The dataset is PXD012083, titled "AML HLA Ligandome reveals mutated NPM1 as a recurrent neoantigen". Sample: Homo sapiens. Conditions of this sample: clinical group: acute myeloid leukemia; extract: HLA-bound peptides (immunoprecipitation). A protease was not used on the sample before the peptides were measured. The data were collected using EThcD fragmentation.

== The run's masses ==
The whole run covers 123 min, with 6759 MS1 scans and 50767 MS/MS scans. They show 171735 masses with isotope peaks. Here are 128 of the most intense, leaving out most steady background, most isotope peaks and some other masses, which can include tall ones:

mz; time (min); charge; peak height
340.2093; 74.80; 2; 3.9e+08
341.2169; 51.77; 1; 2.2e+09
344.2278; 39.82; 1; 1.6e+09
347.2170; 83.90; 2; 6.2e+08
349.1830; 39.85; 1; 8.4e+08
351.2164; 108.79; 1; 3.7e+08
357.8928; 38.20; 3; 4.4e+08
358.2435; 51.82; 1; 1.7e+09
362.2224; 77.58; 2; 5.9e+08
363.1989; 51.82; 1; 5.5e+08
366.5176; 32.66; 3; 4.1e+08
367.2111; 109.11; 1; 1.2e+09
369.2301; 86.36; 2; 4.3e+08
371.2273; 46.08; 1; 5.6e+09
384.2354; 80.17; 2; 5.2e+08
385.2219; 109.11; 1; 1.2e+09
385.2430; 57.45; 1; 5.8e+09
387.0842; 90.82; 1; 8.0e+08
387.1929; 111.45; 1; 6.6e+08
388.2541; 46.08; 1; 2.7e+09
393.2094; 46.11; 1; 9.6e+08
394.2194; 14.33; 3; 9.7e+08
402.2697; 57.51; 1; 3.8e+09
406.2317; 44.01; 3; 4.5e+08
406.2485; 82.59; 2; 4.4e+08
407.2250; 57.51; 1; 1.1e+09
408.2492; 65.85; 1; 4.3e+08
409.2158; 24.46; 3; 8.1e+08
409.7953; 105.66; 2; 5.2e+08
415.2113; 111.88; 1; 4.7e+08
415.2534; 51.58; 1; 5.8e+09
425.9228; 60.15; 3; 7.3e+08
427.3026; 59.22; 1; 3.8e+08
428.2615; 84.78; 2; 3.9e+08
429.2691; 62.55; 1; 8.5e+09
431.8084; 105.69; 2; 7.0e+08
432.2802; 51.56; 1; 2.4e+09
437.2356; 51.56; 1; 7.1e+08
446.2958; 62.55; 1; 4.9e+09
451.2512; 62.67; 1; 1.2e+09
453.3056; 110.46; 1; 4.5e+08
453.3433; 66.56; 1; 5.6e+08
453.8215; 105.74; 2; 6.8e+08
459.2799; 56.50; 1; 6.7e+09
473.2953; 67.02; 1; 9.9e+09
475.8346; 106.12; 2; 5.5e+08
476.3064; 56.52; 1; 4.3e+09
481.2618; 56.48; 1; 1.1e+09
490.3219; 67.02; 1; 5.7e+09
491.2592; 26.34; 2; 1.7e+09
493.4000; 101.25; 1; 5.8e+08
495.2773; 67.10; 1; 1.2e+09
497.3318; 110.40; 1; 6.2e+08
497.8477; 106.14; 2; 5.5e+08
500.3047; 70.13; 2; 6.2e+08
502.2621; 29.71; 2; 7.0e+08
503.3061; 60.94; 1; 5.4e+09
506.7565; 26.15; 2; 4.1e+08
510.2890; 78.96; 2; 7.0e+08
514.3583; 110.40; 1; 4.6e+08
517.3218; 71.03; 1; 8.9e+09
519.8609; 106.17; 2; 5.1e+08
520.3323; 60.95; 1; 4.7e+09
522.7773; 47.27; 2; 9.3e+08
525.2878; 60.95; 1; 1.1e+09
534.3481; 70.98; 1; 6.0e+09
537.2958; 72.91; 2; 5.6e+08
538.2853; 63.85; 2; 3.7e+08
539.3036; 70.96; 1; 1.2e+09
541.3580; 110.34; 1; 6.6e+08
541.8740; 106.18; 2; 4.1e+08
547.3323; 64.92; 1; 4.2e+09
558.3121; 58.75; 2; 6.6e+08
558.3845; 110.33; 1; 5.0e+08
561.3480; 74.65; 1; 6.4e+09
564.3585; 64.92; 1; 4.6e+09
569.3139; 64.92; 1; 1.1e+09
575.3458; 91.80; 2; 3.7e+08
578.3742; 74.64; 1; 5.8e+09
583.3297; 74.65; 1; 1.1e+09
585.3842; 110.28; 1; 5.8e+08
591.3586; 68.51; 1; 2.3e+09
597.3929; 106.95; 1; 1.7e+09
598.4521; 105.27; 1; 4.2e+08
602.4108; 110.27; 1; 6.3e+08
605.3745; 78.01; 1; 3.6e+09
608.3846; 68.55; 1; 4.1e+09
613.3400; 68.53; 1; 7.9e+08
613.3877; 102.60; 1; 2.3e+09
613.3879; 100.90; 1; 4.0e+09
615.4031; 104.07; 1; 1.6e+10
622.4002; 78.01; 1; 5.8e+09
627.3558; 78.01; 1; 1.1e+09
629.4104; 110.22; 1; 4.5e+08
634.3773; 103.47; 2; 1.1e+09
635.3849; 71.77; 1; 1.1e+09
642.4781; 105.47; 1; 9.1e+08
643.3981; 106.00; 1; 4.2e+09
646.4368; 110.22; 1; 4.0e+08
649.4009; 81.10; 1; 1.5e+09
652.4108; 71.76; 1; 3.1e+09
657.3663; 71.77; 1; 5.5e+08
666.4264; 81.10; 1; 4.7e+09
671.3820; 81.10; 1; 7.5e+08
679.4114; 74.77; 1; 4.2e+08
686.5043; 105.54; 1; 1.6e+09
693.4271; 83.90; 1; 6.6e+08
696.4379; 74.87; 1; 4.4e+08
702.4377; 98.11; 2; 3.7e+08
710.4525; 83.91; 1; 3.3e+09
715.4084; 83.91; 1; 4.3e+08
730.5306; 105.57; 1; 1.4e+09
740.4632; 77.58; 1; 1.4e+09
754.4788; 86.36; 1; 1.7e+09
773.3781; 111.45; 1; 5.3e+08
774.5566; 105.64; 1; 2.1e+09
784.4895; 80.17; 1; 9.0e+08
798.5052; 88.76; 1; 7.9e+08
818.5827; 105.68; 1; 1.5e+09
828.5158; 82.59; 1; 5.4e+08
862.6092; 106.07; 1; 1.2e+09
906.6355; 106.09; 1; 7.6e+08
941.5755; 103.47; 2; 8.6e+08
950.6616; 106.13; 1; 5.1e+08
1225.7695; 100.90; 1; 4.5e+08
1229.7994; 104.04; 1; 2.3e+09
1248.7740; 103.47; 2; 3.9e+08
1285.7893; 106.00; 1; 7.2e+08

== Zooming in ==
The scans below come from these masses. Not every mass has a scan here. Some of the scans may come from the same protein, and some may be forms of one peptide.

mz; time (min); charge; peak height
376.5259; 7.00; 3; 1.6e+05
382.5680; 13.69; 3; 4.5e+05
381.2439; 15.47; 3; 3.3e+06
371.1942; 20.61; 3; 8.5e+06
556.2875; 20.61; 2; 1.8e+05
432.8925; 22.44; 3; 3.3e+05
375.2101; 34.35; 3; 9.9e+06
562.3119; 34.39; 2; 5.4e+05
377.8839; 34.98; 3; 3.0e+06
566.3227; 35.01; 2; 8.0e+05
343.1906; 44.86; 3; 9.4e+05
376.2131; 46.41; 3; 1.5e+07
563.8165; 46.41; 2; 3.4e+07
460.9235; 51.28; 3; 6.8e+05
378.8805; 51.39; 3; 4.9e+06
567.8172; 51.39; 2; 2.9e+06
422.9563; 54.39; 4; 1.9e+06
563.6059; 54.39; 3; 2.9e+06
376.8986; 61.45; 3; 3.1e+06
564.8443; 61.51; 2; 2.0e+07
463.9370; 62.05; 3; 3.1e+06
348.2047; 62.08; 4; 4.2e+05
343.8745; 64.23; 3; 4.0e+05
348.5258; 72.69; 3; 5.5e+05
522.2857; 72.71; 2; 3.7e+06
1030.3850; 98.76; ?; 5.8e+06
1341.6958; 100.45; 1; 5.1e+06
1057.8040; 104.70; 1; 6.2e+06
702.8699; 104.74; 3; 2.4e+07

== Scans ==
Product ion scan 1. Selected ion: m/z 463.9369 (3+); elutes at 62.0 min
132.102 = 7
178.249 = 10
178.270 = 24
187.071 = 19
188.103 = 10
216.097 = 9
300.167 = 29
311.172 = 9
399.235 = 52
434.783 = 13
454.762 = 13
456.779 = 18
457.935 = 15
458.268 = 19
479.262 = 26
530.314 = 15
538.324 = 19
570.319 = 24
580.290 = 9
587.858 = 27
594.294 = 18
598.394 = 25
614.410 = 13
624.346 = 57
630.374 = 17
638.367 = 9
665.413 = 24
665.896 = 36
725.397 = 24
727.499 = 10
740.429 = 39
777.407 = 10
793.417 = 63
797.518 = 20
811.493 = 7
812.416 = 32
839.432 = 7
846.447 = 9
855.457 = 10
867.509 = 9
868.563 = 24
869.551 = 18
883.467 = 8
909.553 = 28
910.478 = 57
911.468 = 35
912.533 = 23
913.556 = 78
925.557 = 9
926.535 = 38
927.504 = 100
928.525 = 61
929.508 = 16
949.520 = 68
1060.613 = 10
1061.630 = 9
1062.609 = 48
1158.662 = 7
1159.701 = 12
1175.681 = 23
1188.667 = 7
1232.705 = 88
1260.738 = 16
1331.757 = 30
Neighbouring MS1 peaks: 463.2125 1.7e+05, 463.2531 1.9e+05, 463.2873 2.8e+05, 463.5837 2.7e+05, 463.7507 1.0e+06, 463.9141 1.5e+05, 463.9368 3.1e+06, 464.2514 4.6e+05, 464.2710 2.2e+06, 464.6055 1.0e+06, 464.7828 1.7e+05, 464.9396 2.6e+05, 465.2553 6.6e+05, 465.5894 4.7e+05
Proposed sequence: NTVFDAKRLIGR
Certainty: 99%
Matched peaks:
a2+	188.103
b2+	216.097
z8++	456.779
prec-H2O+++	457.935
prec-NH3+++	458.268
c4+	479.262
z9++	530.314
y9++	538.324
y10++	587.858
c5+	594.294
z5+	598.394
y5+	614.410
z11++	630.374
z6+H+	727.499
c7+	793.417
z7+	797.518
z8+	912.533
z8+H+	913.556
c8+	949.520
c9+	1062.609
b10+	1158.662
z10+H+	1159.701
c10+	1175.681
c11+	1232.705
z11+H+	1260.738

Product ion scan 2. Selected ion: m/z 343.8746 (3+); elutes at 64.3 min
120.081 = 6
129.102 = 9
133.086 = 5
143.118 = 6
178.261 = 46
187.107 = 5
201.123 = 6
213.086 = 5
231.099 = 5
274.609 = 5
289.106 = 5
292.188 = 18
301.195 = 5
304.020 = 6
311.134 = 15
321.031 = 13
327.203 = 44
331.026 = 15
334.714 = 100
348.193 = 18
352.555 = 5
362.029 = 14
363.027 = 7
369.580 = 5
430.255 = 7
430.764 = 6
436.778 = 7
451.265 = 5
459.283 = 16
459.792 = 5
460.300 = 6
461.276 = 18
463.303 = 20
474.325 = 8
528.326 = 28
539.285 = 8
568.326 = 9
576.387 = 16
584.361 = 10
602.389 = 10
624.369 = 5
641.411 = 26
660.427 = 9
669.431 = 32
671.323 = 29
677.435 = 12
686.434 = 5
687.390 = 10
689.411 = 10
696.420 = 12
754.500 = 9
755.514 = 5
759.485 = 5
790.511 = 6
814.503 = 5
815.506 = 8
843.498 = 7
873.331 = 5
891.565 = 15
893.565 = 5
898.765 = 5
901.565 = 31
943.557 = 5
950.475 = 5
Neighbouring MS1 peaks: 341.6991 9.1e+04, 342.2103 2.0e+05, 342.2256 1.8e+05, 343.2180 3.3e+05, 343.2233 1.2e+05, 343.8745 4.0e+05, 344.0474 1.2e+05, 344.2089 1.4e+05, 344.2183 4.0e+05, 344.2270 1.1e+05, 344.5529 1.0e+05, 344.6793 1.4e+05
Proposed sequence: AVFKITLTH
Certainty: 90%
Matched peaks:
immonium F	120.081
a2+	143.118
y7++	430.255
c4+	463.303
z5+	568.326
c5+	576.387
c6+	677.435
z6+	696.420
c7+	790.511
c8+	891.565
z8+H+	943.557

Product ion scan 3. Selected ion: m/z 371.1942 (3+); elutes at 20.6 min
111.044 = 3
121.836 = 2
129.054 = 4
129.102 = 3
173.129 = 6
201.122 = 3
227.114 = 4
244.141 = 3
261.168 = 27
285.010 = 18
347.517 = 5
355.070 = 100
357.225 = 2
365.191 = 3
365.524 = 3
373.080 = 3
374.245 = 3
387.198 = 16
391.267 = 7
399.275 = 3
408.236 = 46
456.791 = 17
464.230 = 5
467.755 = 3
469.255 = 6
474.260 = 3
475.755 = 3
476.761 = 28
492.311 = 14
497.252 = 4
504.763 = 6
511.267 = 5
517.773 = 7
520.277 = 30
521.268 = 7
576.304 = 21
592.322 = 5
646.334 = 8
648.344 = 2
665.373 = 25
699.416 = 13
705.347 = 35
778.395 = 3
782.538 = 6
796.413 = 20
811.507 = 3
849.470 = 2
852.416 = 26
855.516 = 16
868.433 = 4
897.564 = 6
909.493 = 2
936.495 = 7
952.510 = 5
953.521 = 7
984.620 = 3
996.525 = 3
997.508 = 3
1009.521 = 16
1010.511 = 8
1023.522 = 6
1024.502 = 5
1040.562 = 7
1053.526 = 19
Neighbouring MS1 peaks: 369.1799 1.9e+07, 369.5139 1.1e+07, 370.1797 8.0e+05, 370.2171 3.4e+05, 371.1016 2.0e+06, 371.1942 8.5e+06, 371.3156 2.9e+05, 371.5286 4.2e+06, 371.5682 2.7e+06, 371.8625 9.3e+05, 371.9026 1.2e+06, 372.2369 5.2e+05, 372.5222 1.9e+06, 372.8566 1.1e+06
Proposed sequence: SRFEKMRSA
Certainty: 99%
Matched peaks:
b2-NH3+	227.114
b2+	244.141
c2+	261.168
prec-H2O+++	365.191
prec-H2O+++ 13C	365.524
c3+	408.236
y4+	464.230
c7++	476.761
z8++	504.763
c8++	520.277
z5+	576.304
y5+	592.322
b5+	648.344
c5+	665.373
z6+	705.347
c6+	796.413
z7+	852.416
y7+	868.433
c7+	952.510
z8+H+	1009.521

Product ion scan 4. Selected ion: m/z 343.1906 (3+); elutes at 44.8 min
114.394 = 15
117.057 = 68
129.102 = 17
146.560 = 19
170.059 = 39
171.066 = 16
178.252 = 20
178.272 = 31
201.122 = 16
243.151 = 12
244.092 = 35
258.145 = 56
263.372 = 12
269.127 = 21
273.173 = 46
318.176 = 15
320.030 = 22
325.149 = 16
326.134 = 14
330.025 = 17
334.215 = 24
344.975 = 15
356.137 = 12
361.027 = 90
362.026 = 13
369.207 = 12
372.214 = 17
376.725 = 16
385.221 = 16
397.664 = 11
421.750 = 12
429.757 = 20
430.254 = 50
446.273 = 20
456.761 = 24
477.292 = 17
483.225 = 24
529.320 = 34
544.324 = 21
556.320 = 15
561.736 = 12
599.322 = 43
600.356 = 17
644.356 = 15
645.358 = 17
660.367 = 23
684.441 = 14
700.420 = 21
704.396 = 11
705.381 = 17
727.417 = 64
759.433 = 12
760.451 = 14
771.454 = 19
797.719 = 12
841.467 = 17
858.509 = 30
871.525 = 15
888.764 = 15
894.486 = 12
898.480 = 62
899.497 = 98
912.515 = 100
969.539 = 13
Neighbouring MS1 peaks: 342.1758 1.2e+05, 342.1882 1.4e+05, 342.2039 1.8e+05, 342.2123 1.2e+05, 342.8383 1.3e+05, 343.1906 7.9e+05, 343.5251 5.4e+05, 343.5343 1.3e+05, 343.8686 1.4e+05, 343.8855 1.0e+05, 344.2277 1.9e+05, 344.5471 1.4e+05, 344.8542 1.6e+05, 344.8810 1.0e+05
Proposed sequence: unidentified

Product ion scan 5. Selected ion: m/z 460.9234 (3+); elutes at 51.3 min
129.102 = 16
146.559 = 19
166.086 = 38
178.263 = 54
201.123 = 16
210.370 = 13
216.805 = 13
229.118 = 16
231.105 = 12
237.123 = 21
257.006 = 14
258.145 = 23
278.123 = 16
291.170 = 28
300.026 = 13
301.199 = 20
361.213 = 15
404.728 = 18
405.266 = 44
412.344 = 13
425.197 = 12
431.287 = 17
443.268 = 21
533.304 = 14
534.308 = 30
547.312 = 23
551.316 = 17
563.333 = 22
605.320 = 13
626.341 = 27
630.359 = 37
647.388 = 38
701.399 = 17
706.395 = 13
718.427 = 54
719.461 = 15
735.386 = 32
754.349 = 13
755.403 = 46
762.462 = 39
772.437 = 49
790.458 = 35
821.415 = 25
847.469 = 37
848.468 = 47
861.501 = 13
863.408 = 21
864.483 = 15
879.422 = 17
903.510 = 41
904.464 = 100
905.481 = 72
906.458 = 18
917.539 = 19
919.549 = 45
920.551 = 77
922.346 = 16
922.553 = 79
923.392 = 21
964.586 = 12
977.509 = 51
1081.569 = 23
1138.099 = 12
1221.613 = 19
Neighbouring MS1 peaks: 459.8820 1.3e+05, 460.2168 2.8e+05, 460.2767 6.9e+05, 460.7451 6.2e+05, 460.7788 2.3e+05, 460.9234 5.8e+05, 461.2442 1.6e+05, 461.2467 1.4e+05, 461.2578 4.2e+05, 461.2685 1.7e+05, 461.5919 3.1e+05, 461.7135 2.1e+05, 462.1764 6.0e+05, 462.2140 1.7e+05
Proposed sequence: KMKEIAEAYLGK
Certainty: 99%
Matched peaks:
y1-H2O+	129.102
z3+	301.199
c3+	405.266
c4+	534.308
y5+	551.316
c11++	626.341
b5+	630.359
c5+	647.388
b6+	701.399
c6+	718.427
z7+	735.386
c7+	847.469
z8+	848.468
y8+	864.483
z9+	977.509
c9+	1081.569

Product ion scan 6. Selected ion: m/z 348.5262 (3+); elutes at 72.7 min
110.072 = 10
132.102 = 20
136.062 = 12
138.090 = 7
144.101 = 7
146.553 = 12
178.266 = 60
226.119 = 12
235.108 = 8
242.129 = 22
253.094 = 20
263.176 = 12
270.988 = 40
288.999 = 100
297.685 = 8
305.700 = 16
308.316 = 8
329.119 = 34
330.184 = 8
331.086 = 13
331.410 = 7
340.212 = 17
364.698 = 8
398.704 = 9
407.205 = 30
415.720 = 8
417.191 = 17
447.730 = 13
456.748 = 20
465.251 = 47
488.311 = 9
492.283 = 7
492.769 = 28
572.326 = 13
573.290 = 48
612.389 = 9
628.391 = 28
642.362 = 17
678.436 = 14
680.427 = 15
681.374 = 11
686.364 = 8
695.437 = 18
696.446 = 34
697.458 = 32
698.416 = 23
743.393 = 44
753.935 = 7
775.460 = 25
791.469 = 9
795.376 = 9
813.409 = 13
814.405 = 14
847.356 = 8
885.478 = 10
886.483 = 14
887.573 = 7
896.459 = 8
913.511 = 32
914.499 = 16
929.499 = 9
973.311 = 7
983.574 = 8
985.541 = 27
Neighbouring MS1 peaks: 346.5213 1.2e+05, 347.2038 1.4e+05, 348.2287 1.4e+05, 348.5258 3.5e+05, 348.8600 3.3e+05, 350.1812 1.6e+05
Proposed sequence: DHFRLGSVL
Certainty: 99%
Matched peaks:
immonium H	110.072
y1+	132.102
b2+	253.094
b7++	407.205
c7++	415.720
c3+	417.191
b8-H2O++	447.730
c8++	465.251
y5+	488.311
c4+	573.290
z6+	628.391
c5+	686.364
c6+	743.393
z7+	775.460
y7+	791.469
b7+	813.409
c8+	929.499

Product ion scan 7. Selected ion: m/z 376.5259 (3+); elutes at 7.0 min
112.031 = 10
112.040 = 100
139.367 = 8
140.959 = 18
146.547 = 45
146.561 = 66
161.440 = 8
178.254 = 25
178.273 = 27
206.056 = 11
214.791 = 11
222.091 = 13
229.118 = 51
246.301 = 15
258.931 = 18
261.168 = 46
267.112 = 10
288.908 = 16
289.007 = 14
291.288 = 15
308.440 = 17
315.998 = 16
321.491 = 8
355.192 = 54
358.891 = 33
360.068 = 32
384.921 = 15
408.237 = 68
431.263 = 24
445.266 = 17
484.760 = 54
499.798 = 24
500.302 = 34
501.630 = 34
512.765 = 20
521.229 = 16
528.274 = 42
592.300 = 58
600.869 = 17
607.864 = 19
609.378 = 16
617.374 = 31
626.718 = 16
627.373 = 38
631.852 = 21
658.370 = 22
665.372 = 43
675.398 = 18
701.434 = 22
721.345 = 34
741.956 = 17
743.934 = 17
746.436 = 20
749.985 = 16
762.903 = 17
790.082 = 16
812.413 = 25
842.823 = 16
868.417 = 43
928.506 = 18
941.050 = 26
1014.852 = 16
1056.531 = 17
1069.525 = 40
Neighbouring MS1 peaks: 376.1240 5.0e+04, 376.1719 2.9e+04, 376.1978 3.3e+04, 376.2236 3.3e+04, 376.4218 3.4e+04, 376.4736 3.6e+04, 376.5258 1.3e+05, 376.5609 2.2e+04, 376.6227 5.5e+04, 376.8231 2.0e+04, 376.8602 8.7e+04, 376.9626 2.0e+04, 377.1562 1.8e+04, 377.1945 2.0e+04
Relative to scan 3, the neutral mass is about 16.00 Da heavier. The peaks in common include that scan's c2+, c3+ and c5+. Shifted by that mass, divided by the ion's charge: that scan's c6+ to 812.413, c7++ to 484.760, c8++ to 528.274, z5+ to 592.300, z6+ to 721.345.
Proposed sequence: SRFEKM[+15.9949]RSA
Certainty: 99%
Matched peaks:
c2+	261.168
prec-CH4SO+++	355.192
c3+	408.237
c7++	484.760
z8++	512.765
c8++	528.274
z5+	592.300
c5+	665.372
z6+	721.345
c6+	812.413
z7+	868.417

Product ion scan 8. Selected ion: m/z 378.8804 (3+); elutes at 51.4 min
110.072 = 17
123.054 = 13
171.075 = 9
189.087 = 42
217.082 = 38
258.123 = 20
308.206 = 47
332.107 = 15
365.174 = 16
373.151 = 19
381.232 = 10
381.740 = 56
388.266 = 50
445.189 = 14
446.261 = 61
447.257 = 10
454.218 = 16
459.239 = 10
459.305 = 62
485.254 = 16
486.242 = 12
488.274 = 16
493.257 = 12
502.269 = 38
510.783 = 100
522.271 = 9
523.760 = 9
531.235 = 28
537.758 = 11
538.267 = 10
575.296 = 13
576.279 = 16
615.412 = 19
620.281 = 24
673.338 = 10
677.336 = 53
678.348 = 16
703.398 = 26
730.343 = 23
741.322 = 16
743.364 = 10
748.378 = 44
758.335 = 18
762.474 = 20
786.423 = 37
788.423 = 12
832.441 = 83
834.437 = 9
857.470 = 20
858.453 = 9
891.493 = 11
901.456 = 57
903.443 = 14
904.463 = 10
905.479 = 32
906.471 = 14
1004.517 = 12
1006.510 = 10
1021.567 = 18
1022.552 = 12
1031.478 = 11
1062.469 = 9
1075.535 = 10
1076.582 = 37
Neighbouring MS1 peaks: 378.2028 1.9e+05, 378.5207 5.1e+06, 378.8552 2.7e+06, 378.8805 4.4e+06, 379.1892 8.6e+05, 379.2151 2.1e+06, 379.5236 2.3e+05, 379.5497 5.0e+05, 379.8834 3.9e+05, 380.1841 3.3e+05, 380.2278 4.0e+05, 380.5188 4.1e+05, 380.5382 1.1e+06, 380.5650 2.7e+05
Proposed sequence: ITRARFEEL
Certainty: 99%
Matched peaks:
c5++	308.206
c6++	381.740
c3+	388.266
c7++	446.261
c4+	459.305
b8++	502.269
c8++	510.783
c5+	615.412
z5+	677.336
z5+H+	678.348
z6+	748.378
c6+	762.474
b7-NH3+	857.470
z7+H+	905.479
y8-NH3+	1004.517

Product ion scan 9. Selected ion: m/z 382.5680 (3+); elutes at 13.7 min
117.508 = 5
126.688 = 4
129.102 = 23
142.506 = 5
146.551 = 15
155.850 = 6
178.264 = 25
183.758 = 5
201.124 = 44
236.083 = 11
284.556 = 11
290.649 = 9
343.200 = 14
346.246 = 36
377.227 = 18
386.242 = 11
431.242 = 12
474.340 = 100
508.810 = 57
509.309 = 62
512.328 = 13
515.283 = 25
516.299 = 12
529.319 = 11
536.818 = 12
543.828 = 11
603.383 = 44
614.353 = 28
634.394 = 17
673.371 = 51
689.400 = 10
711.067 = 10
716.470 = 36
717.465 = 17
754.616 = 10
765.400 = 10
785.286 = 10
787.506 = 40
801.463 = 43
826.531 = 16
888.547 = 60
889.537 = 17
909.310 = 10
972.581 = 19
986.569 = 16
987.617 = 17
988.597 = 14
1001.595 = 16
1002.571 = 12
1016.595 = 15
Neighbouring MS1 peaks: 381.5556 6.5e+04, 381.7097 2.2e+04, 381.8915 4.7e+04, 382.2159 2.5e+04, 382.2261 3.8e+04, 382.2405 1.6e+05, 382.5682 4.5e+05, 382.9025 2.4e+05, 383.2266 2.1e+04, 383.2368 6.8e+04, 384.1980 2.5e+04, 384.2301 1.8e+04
Proposed sequence: KLSKEIATQK
Certainty: 99%
Matched peaks:
y1-H2O+	129.102
internal LS	201.124
c3+	346.246
b7-NH3++	377.227
z4+	431.242
c4+	474.340
c9++	508.810
y9++	509.309
c5+	603.383
z6+	673.371
c6+	716.470
c7+	787.506
z7+	801.463
c8+	888.547
c9+	1016.595

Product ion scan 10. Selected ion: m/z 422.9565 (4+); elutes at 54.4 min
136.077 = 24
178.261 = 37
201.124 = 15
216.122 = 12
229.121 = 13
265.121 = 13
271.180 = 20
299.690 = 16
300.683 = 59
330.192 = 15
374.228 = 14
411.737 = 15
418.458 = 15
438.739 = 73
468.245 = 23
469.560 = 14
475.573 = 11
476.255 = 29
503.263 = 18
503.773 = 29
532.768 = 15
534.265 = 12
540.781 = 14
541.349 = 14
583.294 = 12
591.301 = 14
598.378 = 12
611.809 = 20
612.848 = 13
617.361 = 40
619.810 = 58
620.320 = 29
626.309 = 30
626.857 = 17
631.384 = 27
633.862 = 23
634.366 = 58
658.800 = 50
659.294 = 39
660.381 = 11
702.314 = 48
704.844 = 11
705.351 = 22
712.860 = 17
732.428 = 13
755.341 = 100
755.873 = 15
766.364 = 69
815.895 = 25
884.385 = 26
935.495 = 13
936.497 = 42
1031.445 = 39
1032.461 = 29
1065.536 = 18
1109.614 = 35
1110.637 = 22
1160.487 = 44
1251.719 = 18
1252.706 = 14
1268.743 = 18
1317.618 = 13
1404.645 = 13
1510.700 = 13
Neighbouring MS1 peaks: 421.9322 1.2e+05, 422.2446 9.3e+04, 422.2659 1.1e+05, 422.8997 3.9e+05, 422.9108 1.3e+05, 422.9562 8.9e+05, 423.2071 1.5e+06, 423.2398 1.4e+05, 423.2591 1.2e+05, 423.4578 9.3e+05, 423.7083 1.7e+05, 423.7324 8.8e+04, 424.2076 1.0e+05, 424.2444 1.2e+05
Proposed sequence: YTWGTEEFERSKR
Certainty: 99%
Matched peaks:
immonium Y	136.077
b2+	265.121
z5++	330.192
z3+	374.228
y6++	411.737
prec-H2O++++	418.458
z7++	468.245
y11+++	475.573
y7++	476.255
z8++	532.768
y8++	540.781
z9++	583.294
y9++	591.301
z10++	611.809
y10++	619.810
c5+	626.309
c10++	658.800
z5+H+	660.381
c11++	702.314
z11++	704.844
y11++	712.860
c6+	755.341
c12++	766.364
c7+	884.385
z7+	935.495
z7+H+	936.497
c8+	1031.445
z8+H+	1065.536
c9+	1160.487

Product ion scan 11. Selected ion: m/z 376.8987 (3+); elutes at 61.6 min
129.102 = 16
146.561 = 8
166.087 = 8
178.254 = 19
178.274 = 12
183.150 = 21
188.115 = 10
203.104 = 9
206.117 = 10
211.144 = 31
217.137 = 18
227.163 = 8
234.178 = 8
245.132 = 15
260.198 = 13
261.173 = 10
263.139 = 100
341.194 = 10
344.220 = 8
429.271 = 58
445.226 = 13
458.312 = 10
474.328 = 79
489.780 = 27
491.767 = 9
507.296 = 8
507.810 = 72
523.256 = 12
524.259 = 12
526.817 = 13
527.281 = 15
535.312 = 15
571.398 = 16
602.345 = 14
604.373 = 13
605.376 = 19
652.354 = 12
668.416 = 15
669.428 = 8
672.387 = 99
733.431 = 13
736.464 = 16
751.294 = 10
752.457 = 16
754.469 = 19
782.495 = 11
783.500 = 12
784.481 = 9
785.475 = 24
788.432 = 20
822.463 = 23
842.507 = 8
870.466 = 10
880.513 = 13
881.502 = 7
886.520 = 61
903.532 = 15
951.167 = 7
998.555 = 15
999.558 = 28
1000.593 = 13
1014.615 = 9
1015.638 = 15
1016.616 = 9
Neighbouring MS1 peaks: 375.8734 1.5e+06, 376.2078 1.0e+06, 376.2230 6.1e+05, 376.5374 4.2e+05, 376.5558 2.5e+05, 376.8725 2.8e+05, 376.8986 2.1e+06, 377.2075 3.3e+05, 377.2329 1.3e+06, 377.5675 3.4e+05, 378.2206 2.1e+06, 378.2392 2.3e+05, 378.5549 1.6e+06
Proposed sequence: KVCNPIITKL
Certainty: 99%
Matched peaks:
b2-NH3+	211.144
y2+	260.198
y3-NH3+	344.220
b4+	445.226
z4+	458.312
y4+	474.328
c9++	507.810
b5-H2O+	524.259
z5+	571.398
c6+	672.387
z7+	782.495
z7+H+	783.500
c7+	785.475
c8+	886.520
y9+	1000.593
c9+	1014.615

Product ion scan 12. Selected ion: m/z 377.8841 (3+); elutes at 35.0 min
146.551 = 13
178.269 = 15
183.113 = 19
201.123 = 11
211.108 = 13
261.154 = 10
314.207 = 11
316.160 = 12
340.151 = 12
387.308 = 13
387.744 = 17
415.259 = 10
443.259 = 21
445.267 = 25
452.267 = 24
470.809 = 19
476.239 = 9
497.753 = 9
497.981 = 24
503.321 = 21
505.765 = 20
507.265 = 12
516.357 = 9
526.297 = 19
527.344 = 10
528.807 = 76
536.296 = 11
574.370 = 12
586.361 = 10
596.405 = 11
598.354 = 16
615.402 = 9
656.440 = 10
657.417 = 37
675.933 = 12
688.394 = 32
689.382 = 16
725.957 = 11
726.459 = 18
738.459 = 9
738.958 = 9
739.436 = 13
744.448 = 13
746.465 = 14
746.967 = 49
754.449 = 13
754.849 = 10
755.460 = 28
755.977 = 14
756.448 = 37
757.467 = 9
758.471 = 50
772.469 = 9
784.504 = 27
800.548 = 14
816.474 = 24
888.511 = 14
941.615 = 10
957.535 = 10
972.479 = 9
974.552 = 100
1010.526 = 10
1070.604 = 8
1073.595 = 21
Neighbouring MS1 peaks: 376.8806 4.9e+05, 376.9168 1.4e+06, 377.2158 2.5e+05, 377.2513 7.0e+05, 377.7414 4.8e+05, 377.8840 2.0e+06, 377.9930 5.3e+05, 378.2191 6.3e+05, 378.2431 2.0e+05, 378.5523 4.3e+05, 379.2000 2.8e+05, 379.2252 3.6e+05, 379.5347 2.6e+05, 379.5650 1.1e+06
Proposed sequence: EVETVIKTGR
Certainty: 99%
Matched peaks:
a2+	201.123
b2-H2O+	211.108
internal TVI	314.207
y3-NH3+	316.160
b3-H2O+	340.151
y7++	387.744
y8-H2O++	443.259
z4+	445.267
y8++	452.267
c4+	476.239
y5+	574.370
z6+	657.417
c6+	688.394
y7-NH3+	757.467
z7+	758.471
c7+	816.474
b9+	957.535
c9+	974.552

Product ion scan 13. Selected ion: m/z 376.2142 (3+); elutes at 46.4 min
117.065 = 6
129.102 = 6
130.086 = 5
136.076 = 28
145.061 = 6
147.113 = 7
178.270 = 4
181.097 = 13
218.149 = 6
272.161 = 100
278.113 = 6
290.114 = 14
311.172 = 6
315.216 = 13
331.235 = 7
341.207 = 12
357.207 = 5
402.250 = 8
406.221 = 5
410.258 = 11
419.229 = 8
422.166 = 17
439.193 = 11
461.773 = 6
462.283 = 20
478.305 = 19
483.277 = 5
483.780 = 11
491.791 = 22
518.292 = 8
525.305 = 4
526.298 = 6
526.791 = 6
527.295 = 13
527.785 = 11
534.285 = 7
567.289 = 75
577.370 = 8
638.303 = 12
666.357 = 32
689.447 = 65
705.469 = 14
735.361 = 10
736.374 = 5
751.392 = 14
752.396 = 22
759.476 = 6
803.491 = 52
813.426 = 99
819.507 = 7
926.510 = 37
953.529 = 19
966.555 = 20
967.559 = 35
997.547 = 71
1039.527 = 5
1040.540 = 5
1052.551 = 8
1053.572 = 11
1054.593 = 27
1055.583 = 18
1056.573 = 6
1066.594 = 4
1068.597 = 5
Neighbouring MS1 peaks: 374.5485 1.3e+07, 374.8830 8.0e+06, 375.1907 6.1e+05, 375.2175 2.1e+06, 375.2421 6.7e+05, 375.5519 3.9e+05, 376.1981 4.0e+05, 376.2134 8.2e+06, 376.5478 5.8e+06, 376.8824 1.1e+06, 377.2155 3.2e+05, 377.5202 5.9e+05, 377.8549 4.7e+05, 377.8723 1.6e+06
Proposed sequence: GSYNKVFLAK
Certainty: 99%
Matched peaks:
a2+	117.065
y1-H2O+	129.102
y1-NH3+	130.086
immonium Y	136.076
b2+	145.061
y1+	147.113
y2+	218.149
internal YN	278.113
b3-H2O+	290.114
z3+	315.216
y3+	331.235
y9+++	357.207
z7++	402.250
y7++	410.258
b4+	422.166
c4+	439.193
z4+	462.283
y4+	478.305
y8-NH3++	483.277
z8++	483.780
y8++	491.791
y9-H2O++	526.298
y9-NH3++	526.791
z9++	527.295
c5+	567.289
y5+	577.370
c6+	666.357
z6+	689.447
y6+	705.469
z7+	803.491
c7+	813.426
y7+	819.507
c8+	926.510
z8+	966.555
z8+H+	967.559
c9+	997.547
z9+H+	1054.593

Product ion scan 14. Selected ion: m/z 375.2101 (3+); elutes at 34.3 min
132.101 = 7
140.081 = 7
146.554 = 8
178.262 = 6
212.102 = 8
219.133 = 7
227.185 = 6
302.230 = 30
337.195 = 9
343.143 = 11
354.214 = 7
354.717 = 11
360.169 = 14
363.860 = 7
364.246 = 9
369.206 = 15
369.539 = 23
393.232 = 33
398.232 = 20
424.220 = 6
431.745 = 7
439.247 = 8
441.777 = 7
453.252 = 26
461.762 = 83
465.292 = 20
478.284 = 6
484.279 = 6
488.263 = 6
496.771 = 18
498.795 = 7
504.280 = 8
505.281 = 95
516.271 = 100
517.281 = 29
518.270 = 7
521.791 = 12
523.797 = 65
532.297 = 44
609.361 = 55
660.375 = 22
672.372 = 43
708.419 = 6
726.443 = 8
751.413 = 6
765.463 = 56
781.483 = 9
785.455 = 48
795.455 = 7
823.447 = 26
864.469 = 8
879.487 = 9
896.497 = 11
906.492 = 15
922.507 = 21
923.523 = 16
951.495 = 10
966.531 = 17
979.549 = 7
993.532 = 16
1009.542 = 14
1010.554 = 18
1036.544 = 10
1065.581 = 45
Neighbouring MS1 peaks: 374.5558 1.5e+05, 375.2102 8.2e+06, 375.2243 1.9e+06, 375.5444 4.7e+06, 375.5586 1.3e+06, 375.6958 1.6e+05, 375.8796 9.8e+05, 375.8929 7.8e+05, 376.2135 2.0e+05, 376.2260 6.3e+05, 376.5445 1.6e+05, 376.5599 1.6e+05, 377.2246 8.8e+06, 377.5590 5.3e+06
Proposed sequence: NPMRRIHSL
Certainty: 99%
Matched peaks:
y1+	132.101
b2+	212.102
y2+	219.133
y8+++	337.195
b3+	343.143
c3+	360.169
prec-H2O+++	369.206
prec-NH3+++	369.539
c6++	393.232
z4+	453.252
c7++	461.762
b8++	496.771
y8++	505.281
c4+	516.271
z5+	609.361
c5+	672.372
b6-NH3+	751.413
z6+	765.463
y6+	781.483
c6+	785.455
z7+	896.497
c7+	922.507
c8+	1009.542

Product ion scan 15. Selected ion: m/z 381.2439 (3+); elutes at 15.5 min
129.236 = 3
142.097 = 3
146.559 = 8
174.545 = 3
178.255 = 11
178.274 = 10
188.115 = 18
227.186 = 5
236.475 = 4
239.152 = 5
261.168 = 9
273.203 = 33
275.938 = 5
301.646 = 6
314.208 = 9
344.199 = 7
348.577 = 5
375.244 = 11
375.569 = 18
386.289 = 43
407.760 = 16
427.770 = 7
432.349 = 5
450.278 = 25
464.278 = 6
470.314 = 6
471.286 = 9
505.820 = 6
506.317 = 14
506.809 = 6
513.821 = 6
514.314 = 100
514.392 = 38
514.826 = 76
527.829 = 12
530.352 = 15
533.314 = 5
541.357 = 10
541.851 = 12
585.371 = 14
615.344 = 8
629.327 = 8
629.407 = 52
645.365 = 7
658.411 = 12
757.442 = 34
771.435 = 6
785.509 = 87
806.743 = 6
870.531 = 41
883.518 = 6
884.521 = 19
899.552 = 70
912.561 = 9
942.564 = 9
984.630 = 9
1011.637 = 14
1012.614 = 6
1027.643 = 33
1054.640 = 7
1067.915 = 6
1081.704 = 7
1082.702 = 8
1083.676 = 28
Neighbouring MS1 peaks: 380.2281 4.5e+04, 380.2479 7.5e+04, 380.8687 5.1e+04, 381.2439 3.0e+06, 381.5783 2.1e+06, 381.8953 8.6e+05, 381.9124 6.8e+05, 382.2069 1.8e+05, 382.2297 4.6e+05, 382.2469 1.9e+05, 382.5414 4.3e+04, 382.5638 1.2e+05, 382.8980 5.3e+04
Proposed sequence: VRIKDRNKL
Certainty: 99%
Matched peaks:
b2-NH3+	239.152
c2+	273.203
prec-H2O+++	375.244
prec-NH3+++	375.569
c3+	386.289
c7++	450.278
b8++	505.820
z8++	513.821
z4+	514.314
c4+	514.392
c5+	629.407
y5+	645.365
z6+	757.442
c6+	785.509
z7+	870.531
c7+	899.552
c8+	1027.643

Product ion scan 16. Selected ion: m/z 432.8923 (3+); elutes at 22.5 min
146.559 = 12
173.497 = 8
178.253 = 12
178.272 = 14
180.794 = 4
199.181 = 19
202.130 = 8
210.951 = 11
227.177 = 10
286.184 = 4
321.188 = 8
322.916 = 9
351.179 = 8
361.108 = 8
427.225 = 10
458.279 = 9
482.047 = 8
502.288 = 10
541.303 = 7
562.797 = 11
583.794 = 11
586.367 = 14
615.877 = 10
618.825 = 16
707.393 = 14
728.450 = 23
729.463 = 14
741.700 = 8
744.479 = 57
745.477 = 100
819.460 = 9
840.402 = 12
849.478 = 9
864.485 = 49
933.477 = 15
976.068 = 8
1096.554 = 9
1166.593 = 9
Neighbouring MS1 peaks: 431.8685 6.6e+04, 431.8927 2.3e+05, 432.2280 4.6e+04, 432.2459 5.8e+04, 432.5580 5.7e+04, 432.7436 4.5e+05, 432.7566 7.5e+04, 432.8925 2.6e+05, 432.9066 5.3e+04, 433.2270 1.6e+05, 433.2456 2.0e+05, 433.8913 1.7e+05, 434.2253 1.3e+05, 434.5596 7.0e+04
Proposed sequence: NTPKKMTDYAK
Certainty: 98%
Matched peaks:
z2+	202.130
c4+	458.279
z10++	583.794
c5+	586.367
z7+	840.402
c8+	933.477
c9+	1096.554
z10+	1166.593

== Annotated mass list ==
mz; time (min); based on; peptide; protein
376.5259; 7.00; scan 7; SRFEKM[+15.9949]RSA; LIN7C
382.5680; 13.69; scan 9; KLSKEIATQK; UTRN
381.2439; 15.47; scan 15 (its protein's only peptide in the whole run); VRIKDRNKL; SETD2 (rests on one peptide)
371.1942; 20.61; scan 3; SRFEKMRSA; LIN7C
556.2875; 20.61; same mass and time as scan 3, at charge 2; SRFEKMRSA; LIN7C
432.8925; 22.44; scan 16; NTPKKMTDYAK; PSMD8
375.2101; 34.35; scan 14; NPMRRIHSL; CDC25A
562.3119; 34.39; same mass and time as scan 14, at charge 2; NPMRRIHSL; CDC25A
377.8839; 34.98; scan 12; EVETVIKTGR; UTRN
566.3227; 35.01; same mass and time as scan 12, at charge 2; EVETVIKTGR; UTRN
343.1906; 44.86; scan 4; not assigned; -
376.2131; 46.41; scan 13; GSYNKVFLAK; PSMD8
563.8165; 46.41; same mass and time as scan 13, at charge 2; GSYNKVFLAK; PSMD8
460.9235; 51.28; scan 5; KMKEIAEAYLGK; HSPA8
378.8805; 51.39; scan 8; ITRARFEEL; HSPA8 (or a close relative)
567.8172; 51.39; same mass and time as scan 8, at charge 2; ITRARFEEL; HSPA8 (or a close relative)
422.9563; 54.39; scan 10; YTWGTEEFERSKR; UQCRQ
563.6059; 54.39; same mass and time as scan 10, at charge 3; YTWGTEEFERSKR; UQCRQ
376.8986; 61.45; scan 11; KVCNPIITKL; HSPA8
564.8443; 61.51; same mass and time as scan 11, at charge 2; KVCNPIITKL; HSPA8
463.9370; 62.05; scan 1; NTVFDAKRLIGR; HSPA8 (or a close relative)
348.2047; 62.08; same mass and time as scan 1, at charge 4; NTVFDAKRLIGR; HSPA8 (or a close relative)
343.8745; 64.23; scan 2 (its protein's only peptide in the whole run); AVFKITLTH; KIF13B (rests on one peptide)
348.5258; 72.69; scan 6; DHFRLGSVL; CNOT11
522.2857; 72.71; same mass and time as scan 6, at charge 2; DHFRLGSVL; CNOT11
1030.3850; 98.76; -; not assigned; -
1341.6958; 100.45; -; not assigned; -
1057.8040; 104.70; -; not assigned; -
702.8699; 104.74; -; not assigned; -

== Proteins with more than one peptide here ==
- Scans 1, 5, 8 and 11: 4 peptides of Heat shock cognate 71 kDa protein (HSPA8, P11142). These scans cover residues 65-76, 126-137, 297-305 and 601-610 of its 646 residues. 2 of the peptides could also come from a close relative.
- Scans 9 and 12: 2 peptides of Utrophin (UTRN, P46939). These scans cover residues 1108-1117 and 1491-1500 of its 3433 residues.
- Scans 13 and 16: 2 peptides of 26S proteasome non-ATPase regulatory subunit 8 (PSMD8, P48556). These scans cover residues 239-248 and 294-304 of its 350 residues.